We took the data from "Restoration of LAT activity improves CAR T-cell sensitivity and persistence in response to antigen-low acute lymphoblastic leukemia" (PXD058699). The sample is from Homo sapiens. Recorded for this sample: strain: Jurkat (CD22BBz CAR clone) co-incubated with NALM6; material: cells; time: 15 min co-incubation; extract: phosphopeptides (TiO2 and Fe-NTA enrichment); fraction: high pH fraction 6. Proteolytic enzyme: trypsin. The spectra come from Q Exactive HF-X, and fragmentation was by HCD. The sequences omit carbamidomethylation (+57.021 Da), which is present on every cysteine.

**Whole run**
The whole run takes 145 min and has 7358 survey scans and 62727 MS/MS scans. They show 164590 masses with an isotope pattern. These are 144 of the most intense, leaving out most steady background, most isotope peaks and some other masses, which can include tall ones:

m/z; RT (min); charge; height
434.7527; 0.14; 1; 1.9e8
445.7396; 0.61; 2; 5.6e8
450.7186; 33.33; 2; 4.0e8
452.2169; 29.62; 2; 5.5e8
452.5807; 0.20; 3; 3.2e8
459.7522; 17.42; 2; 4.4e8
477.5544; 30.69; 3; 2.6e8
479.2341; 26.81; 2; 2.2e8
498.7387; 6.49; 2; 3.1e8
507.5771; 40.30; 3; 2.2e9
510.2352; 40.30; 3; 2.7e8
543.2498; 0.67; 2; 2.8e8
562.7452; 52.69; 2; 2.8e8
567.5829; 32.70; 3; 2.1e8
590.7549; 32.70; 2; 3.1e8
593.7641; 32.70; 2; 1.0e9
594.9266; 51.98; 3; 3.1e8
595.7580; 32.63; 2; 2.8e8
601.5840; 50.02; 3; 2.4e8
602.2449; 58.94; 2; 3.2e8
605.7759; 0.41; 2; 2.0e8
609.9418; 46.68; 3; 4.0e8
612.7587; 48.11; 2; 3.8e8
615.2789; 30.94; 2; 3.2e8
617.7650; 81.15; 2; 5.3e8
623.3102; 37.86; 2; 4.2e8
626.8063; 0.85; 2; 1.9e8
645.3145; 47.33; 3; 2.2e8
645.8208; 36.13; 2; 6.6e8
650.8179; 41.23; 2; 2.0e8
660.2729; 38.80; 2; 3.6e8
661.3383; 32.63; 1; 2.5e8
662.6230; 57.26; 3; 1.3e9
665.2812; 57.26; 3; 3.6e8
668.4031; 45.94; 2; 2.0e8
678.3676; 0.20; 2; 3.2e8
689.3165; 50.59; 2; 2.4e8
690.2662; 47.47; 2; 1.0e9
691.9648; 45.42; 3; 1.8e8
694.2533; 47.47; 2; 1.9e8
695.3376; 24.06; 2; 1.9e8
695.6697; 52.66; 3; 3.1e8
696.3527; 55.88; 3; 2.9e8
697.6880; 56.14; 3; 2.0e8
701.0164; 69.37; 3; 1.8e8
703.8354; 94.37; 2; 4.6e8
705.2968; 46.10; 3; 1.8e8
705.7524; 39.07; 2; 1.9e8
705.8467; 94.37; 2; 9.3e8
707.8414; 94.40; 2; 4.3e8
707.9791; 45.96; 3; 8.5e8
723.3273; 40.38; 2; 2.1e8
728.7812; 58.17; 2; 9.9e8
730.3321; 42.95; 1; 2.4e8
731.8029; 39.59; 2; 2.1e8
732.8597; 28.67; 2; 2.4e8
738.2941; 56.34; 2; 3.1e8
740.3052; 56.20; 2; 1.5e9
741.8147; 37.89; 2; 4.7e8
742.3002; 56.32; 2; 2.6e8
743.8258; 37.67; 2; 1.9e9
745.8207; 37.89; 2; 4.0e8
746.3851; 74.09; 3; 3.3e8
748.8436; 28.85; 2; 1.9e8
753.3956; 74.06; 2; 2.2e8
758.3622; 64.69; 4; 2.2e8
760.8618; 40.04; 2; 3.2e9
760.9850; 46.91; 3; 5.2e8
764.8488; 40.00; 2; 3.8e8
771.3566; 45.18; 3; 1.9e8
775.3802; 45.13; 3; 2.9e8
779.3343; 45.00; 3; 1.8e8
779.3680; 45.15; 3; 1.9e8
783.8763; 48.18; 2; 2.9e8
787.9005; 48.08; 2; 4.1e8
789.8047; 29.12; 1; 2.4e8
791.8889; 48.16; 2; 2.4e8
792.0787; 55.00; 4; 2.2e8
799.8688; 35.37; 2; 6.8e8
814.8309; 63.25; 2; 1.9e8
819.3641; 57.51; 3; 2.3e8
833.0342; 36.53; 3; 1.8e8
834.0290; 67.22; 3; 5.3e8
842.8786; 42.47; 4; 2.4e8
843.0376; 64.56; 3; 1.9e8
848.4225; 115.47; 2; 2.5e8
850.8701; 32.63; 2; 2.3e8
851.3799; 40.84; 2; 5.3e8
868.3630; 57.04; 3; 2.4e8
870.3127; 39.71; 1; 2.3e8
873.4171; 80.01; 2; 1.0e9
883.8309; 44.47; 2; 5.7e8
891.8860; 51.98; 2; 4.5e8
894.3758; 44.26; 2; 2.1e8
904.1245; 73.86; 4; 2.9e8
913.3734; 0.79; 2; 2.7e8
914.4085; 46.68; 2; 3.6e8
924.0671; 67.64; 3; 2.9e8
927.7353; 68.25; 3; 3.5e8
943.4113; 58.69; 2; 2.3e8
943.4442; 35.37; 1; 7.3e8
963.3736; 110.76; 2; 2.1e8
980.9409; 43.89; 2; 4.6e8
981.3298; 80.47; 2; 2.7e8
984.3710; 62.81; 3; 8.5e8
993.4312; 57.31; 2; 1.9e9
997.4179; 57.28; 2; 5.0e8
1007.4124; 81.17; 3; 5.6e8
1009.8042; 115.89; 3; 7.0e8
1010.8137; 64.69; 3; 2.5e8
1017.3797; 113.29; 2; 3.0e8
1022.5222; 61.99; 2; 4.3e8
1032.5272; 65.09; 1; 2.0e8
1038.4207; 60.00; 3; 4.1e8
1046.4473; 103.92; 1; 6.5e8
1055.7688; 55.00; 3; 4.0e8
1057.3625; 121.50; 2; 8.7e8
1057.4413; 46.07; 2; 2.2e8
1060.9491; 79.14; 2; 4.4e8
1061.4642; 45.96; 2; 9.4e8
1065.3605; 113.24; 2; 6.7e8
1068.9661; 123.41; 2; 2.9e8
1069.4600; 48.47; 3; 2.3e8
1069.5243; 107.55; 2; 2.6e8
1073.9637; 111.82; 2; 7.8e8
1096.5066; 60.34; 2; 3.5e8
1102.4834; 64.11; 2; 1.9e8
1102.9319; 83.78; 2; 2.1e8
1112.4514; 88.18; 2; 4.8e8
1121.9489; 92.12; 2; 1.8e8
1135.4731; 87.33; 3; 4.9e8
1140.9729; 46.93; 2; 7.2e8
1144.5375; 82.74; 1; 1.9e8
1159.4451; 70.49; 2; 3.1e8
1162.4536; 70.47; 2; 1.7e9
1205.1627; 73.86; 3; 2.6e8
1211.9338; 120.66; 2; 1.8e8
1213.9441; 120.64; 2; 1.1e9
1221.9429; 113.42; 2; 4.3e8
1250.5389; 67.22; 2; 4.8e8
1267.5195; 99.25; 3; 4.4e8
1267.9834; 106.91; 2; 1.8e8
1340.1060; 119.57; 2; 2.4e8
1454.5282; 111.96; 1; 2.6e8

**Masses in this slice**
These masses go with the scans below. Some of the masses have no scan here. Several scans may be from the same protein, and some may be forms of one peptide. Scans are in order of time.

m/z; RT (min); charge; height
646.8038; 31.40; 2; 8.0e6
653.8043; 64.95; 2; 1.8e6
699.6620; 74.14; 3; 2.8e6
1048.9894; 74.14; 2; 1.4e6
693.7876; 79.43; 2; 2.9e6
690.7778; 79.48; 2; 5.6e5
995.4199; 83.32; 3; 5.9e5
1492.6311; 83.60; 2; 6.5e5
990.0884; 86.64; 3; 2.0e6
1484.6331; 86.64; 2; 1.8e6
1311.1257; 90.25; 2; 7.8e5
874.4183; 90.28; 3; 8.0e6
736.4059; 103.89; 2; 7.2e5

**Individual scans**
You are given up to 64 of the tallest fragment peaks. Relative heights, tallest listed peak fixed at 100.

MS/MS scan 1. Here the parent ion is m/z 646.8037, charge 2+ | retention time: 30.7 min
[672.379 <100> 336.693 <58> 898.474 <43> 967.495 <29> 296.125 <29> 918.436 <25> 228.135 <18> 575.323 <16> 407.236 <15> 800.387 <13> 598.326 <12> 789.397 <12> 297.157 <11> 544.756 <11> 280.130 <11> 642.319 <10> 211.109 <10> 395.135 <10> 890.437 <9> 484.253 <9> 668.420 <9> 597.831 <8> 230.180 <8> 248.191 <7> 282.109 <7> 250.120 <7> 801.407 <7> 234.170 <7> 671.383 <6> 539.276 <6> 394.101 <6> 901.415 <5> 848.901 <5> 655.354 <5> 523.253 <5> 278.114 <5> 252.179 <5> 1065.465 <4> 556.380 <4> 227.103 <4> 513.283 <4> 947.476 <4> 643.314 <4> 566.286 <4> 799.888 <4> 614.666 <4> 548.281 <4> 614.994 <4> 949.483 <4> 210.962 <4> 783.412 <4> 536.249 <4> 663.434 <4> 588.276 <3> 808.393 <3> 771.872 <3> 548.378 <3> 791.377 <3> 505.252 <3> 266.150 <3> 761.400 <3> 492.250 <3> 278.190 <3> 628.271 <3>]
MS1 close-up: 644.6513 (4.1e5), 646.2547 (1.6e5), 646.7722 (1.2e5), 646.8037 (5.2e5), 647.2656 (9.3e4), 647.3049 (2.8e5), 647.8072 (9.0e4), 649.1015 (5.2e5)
Suggested sequence: VQS(ph)PEPPAPER(+6), probability 0.99
Marked peaks:
* 211.109 = b2-NH3
* 227.103 = PE internal
* 228.135 = b2
* 266.150 = PPA internal
* 297.157 = b3-H3PO4
* 336.693 = y6²⁺
* 394.101 = S(ph)PE internal
* 395.135 = b3
* 407.236 = y3
* 484.253 = y9-H3PO4²⁺
* 523.253 = b5-H3PO4
* 548.281 = y10-H3PO4²⁺
* 575.323 = y5
* 655.354 = y6-NH3
* 672.379 = y6
* 783.412 = y7-H2O
* 898.474 = y8
* 967.495 = y9-H3PO4
* 1065.465 = y9

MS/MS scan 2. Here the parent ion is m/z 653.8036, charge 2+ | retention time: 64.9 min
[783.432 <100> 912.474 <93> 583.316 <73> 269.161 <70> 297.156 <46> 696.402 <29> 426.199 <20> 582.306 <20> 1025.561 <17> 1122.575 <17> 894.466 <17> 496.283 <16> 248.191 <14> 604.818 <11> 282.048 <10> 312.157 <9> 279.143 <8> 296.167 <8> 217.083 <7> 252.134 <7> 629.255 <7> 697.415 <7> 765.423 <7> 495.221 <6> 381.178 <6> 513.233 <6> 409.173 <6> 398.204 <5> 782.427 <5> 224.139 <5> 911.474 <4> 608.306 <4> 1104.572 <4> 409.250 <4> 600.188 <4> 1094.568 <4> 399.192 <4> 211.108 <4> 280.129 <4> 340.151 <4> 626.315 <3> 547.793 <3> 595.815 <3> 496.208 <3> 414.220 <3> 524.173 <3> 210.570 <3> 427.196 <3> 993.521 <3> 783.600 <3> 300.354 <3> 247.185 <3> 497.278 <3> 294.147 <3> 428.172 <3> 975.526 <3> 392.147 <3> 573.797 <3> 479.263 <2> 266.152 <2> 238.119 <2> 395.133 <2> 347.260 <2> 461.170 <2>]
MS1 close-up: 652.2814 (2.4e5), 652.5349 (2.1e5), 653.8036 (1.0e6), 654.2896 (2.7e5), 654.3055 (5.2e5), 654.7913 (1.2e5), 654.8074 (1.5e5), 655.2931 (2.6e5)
Suggested sequence: NS(ph)LESISSIDR(+6), probability 0.99
Marked peaks:
* 217.083 = ES internal
* 279.143 = y2-NH3
* 282.048 = b2
* 296.167 = y2
* 297.156 = b3-H3PO4
* 395.133 = b3
* 409.250 = y3
* 426.199 = b4-H3PO4
* 479.263 = y4-NH3
* 496.283 = y4
* 513.233 = b5-H3PO4
* 524.173 = b4
* 547.793 = y10-H3PO4²⁺
* 583.316 = y5
* 604.818 = precursor-H3PO4²⁺
* 626.315 = b6-H3PO4
* 696.402 = y6
* 765.423 = y7-H2O
* 783.432 = y7
* 894.466 = y8-H2O
* 912.474 = y8
* 1025.561 = y9

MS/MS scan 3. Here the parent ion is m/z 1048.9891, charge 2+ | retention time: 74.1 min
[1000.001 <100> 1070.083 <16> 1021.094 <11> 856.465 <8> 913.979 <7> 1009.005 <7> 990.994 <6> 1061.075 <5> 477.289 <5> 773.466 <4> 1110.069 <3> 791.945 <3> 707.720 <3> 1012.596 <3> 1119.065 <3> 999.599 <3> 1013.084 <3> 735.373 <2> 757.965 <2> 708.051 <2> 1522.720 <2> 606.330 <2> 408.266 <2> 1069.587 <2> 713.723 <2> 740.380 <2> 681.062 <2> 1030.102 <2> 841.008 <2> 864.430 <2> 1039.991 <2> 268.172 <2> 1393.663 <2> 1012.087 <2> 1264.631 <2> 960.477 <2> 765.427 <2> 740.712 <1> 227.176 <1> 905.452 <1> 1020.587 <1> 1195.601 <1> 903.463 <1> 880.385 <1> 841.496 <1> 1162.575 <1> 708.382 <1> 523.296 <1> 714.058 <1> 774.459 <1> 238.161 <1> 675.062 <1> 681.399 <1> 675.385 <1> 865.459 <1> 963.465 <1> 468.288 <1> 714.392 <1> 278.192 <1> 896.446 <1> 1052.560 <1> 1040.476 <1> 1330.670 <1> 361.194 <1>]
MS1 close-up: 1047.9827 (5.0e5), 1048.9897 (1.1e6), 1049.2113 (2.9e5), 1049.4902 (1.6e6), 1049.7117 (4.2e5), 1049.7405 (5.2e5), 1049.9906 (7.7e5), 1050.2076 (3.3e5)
Suggested sequence: GDDEGIFISR(+6)VS(ph)EEGPAAR(+6), probability 0.85 or something unlisted, probability 0.15
Marked peaks:
* 477.289 = y5
* 606.330 = y6
* 735.373 = y7
* 791.945 = y15-H3PO4²⁺
* 856.465 = y16-H3PO4²⁺
* 896.446 = y16-H2O²⁺
* 903.463 = y9-H3PO4
* 905.452 = y16²⁺
* 913.979 = y17-H3PO4²⁺
* 1000.001 = precursor-H3PO4²⁺
* 1039.991 = precursor-H2O²⁺
* 1040.476 = precursor-NH3²⁺
* 1195.601 = b11
* 1264.631 = b12-H3PO4
* 1393.663 = b13-H3PO4
* 1522.720 = b14-H3PO4

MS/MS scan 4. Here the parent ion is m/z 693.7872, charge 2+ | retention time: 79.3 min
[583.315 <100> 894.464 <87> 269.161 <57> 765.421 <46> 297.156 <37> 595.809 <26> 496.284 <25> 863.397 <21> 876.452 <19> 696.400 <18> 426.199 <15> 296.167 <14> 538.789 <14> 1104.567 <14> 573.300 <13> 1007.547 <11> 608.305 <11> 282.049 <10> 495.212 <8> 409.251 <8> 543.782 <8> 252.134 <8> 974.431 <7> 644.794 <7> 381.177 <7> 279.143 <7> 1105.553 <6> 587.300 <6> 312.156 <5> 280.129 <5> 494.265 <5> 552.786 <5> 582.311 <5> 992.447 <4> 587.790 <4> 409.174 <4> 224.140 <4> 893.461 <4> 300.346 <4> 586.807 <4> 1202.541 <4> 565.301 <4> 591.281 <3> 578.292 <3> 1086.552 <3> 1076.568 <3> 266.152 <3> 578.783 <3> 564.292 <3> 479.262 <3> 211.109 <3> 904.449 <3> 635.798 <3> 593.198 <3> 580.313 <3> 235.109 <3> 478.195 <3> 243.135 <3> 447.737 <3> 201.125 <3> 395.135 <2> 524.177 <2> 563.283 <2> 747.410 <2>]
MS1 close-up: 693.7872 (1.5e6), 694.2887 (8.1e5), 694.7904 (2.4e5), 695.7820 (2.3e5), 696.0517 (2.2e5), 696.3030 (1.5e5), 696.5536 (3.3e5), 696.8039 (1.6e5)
Relative to scan 2, the neutral mass is about 79.97 Da heavier. Recurring here: that scan's b2, b3, b4, y2, y3, y4, y5 and y6. Shifted by that mass: that scan's y7 to 863.397, y8 to 992.447.
Suggested sequence: NS(ph)LES(ph)ISSIDR(+6), probability 0.99
Marked peaks:
* 201.125 = IS internal
* 243.135 = LE internal
* 279.143 = y2-NH3
* 282.049 = b2
* 296.167 = y2
* 297.156 = b3-H3PO4
* 395.135 = b3
* 409.251 = y3
* 426.199 = b4-H3PO4
* 447.737 = y8-H3PO4²⁺
* 479.262 = y4-NH3
* 496.284 = y4
* 524.177 = b4
* 565.301 = y5-H2O
* 583.315 = y5
* 593.198 = b5-H3PO4
* 644.794 = precursor-H3PO4²⁺
* 696.400 = y6
* 765.421 = y7-H3PO4
* 863.397 = y7
* 894.464 = y8-H3PO4
* 974.431 = y8-H2O
* 992.447 = y8
* 1007.547 = y9-H3PO4

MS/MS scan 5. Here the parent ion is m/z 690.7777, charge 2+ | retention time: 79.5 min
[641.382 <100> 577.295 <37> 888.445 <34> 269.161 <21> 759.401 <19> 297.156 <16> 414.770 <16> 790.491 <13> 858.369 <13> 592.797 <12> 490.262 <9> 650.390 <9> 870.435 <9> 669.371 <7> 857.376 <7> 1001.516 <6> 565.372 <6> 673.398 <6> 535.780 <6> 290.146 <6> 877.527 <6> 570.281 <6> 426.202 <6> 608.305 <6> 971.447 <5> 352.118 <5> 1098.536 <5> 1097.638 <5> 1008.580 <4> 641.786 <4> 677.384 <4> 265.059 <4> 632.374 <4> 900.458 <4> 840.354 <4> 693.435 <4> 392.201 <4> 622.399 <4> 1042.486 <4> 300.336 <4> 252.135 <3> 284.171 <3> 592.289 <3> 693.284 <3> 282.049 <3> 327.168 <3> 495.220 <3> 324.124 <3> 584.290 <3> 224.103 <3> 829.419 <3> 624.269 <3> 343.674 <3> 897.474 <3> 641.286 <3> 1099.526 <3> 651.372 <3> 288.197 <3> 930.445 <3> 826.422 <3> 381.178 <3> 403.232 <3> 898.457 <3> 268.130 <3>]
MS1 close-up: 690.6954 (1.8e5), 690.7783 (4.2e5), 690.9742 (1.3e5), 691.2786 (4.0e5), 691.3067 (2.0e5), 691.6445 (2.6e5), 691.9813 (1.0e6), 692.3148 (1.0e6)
Compared with scan 4, this peptide measures about 6.02 Da lighter. Shared peaks include that scan's b2. Moved by the same mass: that scan's y2 to 290.146, y3 to 403.232, y4 to 490.262, y5 to 577.295, y7 to 857.376.
Suggested sequence: NS(ph)LES(ph)ISSIDR, probability 0.98
Marked peaks:
* 282.049 = b2
* 290.146 = y2
* 297.156 = b3-H3PO4
* 403.232 = y3
* 426.202 = b4-H3PO4
* 490.262 = y4
* 577.295 = y5
* 641.786 = precursor-H3PO4²⁺
* 759.401 = y7-H3PO4
* 840.354 = y7-NH3
* 857.376 = y7
* 888.445 = y8-H3PO4

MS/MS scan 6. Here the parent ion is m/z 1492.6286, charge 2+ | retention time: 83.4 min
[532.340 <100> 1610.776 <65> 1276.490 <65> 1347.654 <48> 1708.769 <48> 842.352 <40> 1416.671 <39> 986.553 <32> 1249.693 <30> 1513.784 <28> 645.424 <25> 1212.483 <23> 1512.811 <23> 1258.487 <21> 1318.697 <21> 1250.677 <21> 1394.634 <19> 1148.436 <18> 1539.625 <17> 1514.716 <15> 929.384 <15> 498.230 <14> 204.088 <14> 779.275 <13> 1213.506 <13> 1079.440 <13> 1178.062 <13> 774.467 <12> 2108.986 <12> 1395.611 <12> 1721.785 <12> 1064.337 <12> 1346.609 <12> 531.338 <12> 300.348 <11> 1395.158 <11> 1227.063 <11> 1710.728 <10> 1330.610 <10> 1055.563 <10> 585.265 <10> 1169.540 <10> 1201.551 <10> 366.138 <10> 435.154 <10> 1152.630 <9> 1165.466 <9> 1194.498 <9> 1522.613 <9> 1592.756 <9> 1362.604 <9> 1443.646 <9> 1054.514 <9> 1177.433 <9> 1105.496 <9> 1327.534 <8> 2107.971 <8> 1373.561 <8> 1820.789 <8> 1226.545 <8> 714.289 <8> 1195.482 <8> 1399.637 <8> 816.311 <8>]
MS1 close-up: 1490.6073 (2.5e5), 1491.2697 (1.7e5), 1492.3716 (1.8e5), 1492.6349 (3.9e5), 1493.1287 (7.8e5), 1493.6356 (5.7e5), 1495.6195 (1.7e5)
Suggested sequence: M(ox)AESPCSPSGQQPPS(ph)PPS(ph)PDELPANVK(+4), probability 0.99
Marked peaks:
* 435.154 = b4
* 498.230 = PSGQQ internal
* 532.340 = y5
* 645.424 = y6
* 774.467 = y7
* 779.275 = b7
* 986.553 = y9
* 1054.514 = y20-H3PO4²⁺
* 1055.563 = y10-H3PO4
* 1148.436 = b11
* 1152.630 = y11-H3PO4
* 1226.545 = y23-H3PO4²⁺
* 1249.693 = y12-H3PO4
* 1258.487 = b12-H2O
* 1276.490 = b12
* 1330.610 = y12-NH3
* 1347.654 = y12
* 1373.561 = b13
* 1416.671 = y13-H3PO4
* 1443.646 = precursor-H3PO4²⁺
* 1539.625 = b15-H3PO4
* 1610.776 = y15-H3PO4
* 1708.769 = y15
* 2107.971 = y20-H3PO4
* 2108.986 = y20-H3PO4 M+1

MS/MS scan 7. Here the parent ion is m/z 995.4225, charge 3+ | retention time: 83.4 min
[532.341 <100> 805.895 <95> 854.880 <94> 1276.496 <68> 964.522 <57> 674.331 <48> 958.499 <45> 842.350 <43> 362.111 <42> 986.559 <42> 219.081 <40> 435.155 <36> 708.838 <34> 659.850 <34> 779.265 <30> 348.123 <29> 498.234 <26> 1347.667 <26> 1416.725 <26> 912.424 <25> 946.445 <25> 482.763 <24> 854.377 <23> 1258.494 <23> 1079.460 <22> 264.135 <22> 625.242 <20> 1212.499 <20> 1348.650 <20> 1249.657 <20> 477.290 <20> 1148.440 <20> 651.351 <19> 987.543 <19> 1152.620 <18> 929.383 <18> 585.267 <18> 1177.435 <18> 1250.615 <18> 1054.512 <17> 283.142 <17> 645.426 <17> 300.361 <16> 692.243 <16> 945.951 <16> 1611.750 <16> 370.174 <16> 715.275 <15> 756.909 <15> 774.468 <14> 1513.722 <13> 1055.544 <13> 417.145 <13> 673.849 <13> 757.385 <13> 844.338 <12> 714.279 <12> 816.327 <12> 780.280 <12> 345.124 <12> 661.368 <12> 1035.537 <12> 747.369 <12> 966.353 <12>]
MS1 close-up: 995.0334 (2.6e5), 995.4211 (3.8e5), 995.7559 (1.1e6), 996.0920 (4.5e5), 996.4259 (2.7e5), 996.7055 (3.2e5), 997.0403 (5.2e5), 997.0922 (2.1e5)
Same neutral mass as scan 6, in a different charge state and at about the same time. The peaks in common include that scan's b7, b11, b12, y5, y6, y7, y9 and y12.
Suggested sequence: M(ox)AESPCSPSGQQPPS(ph)PPS(ph)PDELPANVK(+4), probability 0.99
Marked peaks:
* 219.081 = b2
* 283.142 = PAN internal
* 345.124 = SPC internal
* 348.123 = b3
* 362.111 = PPS(ph) internal
* 370.174 = PSGQ internal
* 417.145 = b4-H2O
* 435.155 = b4
* 498.234 = PSGQQ internal
* 532.341 = y5
* 645.426 = y6
* 674.331 = y12²⁺
* 692.243 = b6
* 708.838 = y13-H3PO4²⁺
* 715.275 = b7-CH4SO
* 774.468 = y7
* 779.265 = b7
* 805.895 = y15-H3PO4²⁺
* 854.880 = y15²⁺
* 986.559 = y9
* 1054.512 = y20-H3PO4²⁺
* 1148.440 = b11
* 1152.620 = y11-H3PO4
* 1212.499 = b12-CH4SO
* 1258.494 = b12-H2O
* 1276.496 = b12
* 1347.667 = y12
* 1513.722 = y14-H3PO4

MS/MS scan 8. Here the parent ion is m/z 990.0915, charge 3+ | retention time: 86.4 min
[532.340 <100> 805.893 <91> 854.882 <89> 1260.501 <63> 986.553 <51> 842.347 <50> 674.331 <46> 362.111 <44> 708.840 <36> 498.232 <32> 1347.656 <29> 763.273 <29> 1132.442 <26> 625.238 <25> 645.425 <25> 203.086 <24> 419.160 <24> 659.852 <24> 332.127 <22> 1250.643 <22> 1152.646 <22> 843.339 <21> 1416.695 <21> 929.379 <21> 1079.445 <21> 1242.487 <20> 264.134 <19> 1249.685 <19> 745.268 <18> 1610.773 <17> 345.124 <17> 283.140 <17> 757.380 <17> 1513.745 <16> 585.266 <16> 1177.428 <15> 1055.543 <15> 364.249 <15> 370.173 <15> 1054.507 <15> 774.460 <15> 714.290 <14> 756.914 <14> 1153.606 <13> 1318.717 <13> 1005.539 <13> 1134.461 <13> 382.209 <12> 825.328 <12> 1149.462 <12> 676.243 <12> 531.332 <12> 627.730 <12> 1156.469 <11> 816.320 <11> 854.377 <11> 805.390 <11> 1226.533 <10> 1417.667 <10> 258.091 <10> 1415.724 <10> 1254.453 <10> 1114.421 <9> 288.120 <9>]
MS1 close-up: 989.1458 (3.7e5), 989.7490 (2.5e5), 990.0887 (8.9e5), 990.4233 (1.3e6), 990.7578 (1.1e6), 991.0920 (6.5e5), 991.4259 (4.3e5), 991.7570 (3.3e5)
Relative to scan 6, this peptide measures about 15.99 Da lighter. Recurring here: scan 6's y5, y6, y7, y9 and y12. Moved by the same mass: that scan's b4 to 419.160, b7 to 763.273, b11 to 1132.442, b12 to 1260.501.
Suggested sequence: MAESPCSPSGQQPPS(ph)PPS(ph)PDELPANVK(+4), probability 0.99
Marked peaks:
* 203.086 = b2
* 258.091 = PC internal
* 283.140 = PAN internal
* 288.120 = AES internal
* 332.127 = b3
* 345.124 = SPC internal
* 362.111 = PPS(ph) internal
* 364.249 = y3
* 370.173 = PSGQ internal
* 382.209 = PANV internal
* 419.160 = b4
* 498.232 = PSGQQ internal
* 532.340 = y5
* 645.425 = y6
* 674.331 = y12²⁺
* 676.243 = b6
* 708.840 = y13-H3PO4²⁺
* 745.268 = b7-H2O
* 763.273 = b7
* 774.460 = y7
* 805.893 = y15-H3PO4²⁺
* 854.882 = y15²⁺
* 986.553 = y9
* 1054.507 = y20-H3PO4²⁺
* 1114.421 = b11-H2O
* 1132.442 = b11
* 1242.487 = b12-H2O
* 1249.685 = y12-H3PO4
* 1260.501 = b12
* 1347.656 = y12
* 1513.745 = y14-H3PO4
* 1610.773 = y15-H3PO4

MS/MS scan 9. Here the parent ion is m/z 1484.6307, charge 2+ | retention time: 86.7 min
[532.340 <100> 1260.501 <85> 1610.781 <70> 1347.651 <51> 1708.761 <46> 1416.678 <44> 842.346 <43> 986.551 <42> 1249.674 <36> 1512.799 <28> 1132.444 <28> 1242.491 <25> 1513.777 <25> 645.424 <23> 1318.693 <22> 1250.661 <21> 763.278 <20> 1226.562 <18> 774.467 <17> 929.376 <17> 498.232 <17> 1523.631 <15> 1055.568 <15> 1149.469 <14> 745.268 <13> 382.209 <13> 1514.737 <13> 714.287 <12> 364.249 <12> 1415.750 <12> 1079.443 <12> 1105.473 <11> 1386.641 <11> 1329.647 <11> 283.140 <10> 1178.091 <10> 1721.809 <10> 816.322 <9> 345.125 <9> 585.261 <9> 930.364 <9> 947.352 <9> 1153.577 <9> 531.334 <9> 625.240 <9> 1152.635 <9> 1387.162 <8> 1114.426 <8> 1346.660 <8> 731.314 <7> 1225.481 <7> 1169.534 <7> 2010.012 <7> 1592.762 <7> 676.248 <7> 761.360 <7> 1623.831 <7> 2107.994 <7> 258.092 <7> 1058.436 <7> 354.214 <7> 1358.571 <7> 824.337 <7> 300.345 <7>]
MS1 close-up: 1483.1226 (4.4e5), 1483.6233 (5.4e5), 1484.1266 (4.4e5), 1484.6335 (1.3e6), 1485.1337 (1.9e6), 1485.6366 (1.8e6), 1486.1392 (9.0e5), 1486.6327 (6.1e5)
Same neutral mass as scan 8, at another charge and at about the same time. Shared peaks include that scan's b11, b12, y3, y5, y6, y7, y9 and y12.
Suggested sequence: MAESPCSPSGQQPPS(ph)PPS(ph)PDELPANVK(+4), probability 0.99
Marked peaks:
* 258.092 = PC internal
* 283.140 = PAN internal
* 345.125 = SPC internal
* 364.249 = y3
* 382.209 = PANV internal
* 498.232 = PSGQQ internal
* 532.340 = y5
* 645.424 = y6
* 676.248 = b6
* 745.268 = b7-H2O
* 763.278 = b7
* 774.467 = y7
* 947.352 = b9
* 986.551 = y9
* 1055.568 = y10-H3PO4
* 1114.426 = b11-H2O
* 1132.444 = b11
* 1152.635 = y11-H3PO4
* 1226.562 = y23-H3PO4²⁺
* 1242.491 = b12-H2O
* 1249.674 = y12-H3PO4
* 1260.501 = b12
* 1329.647 = y12-H2O
* 1347.651 = y12
* 1416.678 = y13-H3PO4
* 1523.631 = b15-H3PO4
* 1610.781 = y15-H3PO4
* 1708.761 = y15
* 2107.994 = y20-H3PO4

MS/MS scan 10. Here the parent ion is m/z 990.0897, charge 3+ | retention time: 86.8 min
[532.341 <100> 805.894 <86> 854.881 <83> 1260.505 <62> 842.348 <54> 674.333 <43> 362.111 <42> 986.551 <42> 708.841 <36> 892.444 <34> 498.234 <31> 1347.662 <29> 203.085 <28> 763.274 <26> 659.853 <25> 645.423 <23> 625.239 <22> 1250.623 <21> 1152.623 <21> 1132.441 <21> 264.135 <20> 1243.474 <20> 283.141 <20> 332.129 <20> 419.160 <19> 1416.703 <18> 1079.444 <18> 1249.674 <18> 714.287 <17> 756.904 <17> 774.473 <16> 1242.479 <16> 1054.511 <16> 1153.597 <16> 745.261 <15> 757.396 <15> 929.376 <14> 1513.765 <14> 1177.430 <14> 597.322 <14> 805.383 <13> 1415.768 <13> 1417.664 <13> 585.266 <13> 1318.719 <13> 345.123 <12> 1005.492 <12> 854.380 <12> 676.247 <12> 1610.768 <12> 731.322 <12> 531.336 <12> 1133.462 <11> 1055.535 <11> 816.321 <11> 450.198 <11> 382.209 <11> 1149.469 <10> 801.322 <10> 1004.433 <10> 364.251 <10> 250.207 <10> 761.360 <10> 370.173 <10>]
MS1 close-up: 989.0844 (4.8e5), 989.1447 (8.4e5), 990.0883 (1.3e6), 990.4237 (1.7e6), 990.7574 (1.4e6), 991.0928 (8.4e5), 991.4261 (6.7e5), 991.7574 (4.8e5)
Same neutral mass as scan 9, in a different charge state and at about the same time. The peaks in common include that scan's b11, b12, y3, y5, y6, y7, y9 and y12.
Suggested sequence: MAESPCSPSGQQPPS(ph)PPS(ph)PDELPANVK(+4), probability 0.99
Marked peaks:
* 203.085 = b2
* 250.207 = y2
* 283.141 = PAN internal
* 332.129 = b3
* 345.123 = SPC internal
* 362.111 = PPS(ph) internal
* 364.251 = y3
* 370.173 = PSGQ internal
* 382.209 = PANV internal
* 419.160 = b4
* 498.234 = PSGQQ internal
* 532.341 = y5
* 645.423 = y6
* 674.333 = y12²⁺
* 676.247 = b6
* 708.841 = y13-H3PO4²⁺
* 745.261 = b7-H2O
* 763.274 = b7
* 774.473 = y7
* 805.894 = y15-H3PO4²⁺
* 854.881 = y15²⁺
* 986.551 = y9
* 1054.511 = y20-H3PO4²⁺
* 1132.441 = b11
* 1152.623 = y11-H3PO4
* 1242.479 = b12-H2O
* 1243.474 = b12-NH3
* 1249.674 = y12-H3PO4
* 1260.505 = b12
* 1347.662 = y12
* 1610.768 = y15-H3PO4

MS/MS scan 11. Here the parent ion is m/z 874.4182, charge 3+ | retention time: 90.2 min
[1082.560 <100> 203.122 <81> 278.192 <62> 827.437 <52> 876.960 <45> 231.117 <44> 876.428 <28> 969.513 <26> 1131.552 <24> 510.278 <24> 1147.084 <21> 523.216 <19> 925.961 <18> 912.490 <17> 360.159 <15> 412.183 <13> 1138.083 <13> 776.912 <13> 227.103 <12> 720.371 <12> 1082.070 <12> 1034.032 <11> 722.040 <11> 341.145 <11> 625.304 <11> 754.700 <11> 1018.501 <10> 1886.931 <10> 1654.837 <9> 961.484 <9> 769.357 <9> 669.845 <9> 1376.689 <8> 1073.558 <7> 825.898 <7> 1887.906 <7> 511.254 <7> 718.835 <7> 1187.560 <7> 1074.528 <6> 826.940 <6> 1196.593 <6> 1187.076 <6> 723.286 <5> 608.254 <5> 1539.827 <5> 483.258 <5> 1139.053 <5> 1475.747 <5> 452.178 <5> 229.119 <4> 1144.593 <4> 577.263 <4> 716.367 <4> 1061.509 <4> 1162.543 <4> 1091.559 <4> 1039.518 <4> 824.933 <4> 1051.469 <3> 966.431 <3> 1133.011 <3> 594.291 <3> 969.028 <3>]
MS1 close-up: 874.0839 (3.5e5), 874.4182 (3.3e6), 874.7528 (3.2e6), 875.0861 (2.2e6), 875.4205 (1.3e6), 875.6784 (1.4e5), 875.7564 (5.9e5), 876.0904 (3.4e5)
Suggested sequence: MVEPENAVTITPLR(+6)PEDDYS(ph)PR(+6), probability 0.99
Marked peaks:
* 203.122 = a2
* 227.103 = EP internal
* 229.119 = VE internal
* 231.117 = b2
* 278.192 = y2
* 341.145 = PEN internal
* 360.159 = b3
* 412.183 = PENA internal
* 510.278 = y4-H3PO4
* 511.254 = PENAV internal
* 608.254 = y4
* 625.304 = y5-H3PO4
* 669.845 = y11-H3PO4²⁺
* 718.835 = y11²⁺
* 720.371 = y12-H3PO4²⁺
* 723.286 = y5
* 754.700 = y19³⁺
* 769.357 = y12²⁺
* 776.912 = y13-H3PO4²⁺
* 825.898 = y13²⁺
* 827.437 = y14-H3PO4²⁺
* 876.428 = y14²⁺
* 876.960 = y15-H3PO4²⁺
* 912.490 = y16-H3PO4²⁺
* 925.961 = y15²⁺
* 961.484 = y16²⁺
* 966.431 = y8-H3PO4
* 969.513 = y17-H3PO4²⁺
* 1018.501 = y17²⁺
* 1034.032 = y18-H3PO4²⁺
* 1082.560 = y19-H3PO4²⁺
* 1131.552 = y19²⁺
* 1147.084 = y20-H3PO4²⁺
* 1187.076 = y20-H2O²⁺
* 1187.560 = y20-NH3²⁺
* 1539.827 = b14-H2O

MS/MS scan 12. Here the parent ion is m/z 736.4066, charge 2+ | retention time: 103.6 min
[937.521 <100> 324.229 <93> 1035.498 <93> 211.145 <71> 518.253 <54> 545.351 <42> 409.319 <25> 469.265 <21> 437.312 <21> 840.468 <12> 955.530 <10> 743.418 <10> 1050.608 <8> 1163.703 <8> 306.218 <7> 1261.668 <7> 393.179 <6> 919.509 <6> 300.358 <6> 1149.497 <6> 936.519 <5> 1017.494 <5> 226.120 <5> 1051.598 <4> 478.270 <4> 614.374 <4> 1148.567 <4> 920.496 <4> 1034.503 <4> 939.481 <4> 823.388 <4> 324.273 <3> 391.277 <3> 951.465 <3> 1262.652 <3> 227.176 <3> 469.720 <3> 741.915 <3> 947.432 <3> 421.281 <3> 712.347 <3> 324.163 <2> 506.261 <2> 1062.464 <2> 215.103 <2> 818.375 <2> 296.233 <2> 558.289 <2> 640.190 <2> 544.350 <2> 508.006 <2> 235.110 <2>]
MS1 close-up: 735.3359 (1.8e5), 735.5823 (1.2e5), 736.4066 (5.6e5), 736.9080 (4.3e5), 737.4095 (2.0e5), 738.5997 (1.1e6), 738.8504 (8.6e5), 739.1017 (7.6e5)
Suggested sequence: LPLLPPES(ph)PGPLR(+6), probability 0.99
Marked peaks:
* 211.145 = b2
* 227.176 = LL internal
* 296.233 = a3
* 306.218 = b3-H2O
* 324.229 = b3
* 391.277 = y3
* 409.319 = a4
* 421.281 = PLLP internal
* 437.312 = b4
* 469.265 = y9-H3PO4²⁺
* 518.253 = y9²⁺
* 545.351 = y5
* 614.374 = y6-H3PO4
* 712.347 = y6
* 743.418 = y7-H3PO4
* 823.388 = y7-H2O
* 840.468 = y8-H3PO4
* 937.521 = y9-H3PO4
* 1017.494 = y9-H2O
* 1035.498 = y9
* 1050.608 = y10-H3PO4
* 1261.668 = y11

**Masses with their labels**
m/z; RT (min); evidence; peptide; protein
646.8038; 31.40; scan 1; VQS(ph)PEPPAPER(+6); SCRIB
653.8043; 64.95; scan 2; NS(ph)LESISSIDR(+6); SCRIB
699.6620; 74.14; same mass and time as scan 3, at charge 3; GDDEGIFISR(+6)VS(ph)EEGPAAR(+6); SCRIB
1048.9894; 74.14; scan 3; GDDEGIFISR(+6)VS(ph)EEGPAAR(+6); SCRIB
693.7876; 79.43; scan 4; NS(ph)LES(ph)ISSIDR(+6); SCRIB
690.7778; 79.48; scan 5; NS(ph)LES(ph)ISSIDR; SCRIB
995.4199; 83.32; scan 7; M(ox)AESPCSPSGQQPPS(ph)PPS(ph)PDELPANVK(+4); SCRIB
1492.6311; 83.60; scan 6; M(ox)AESPCSPSGQQPPS(ph)PPS(ph)PDELPANVK(+4); SCRIB
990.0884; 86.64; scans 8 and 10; MAESPCSPSGQQPPS(ph)PPS(ph)PDELPANVK(+4); SCRIB
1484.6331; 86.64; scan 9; MAESPCSPSGQQPPS(ph)PPS(ph)PDELPANVK(+4); SCRIB
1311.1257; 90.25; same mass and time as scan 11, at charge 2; MVEPENAVTITPLR(+6)PEDDYS(ph)PR(+6); SCRIB
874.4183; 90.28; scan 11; MVEPENAVTITPLR(+6)PEDDYS(ph)PR(+6); SCRIB
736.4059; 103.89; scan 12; LPLLPPES(ph)PGPLR(+6); SCRIB

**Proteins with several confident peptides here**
- Scans 1, 2, 3, 4, 5, 6, 7, 8, 9, 10, 11 and 12: 6 peptides of Protein scribble homolog (SCRIB, Q14160). These scans cover residues 753-771, 816-837, 846-858, 1219-1229, 1292-1318 and 1473-1483 of its 1655 residues.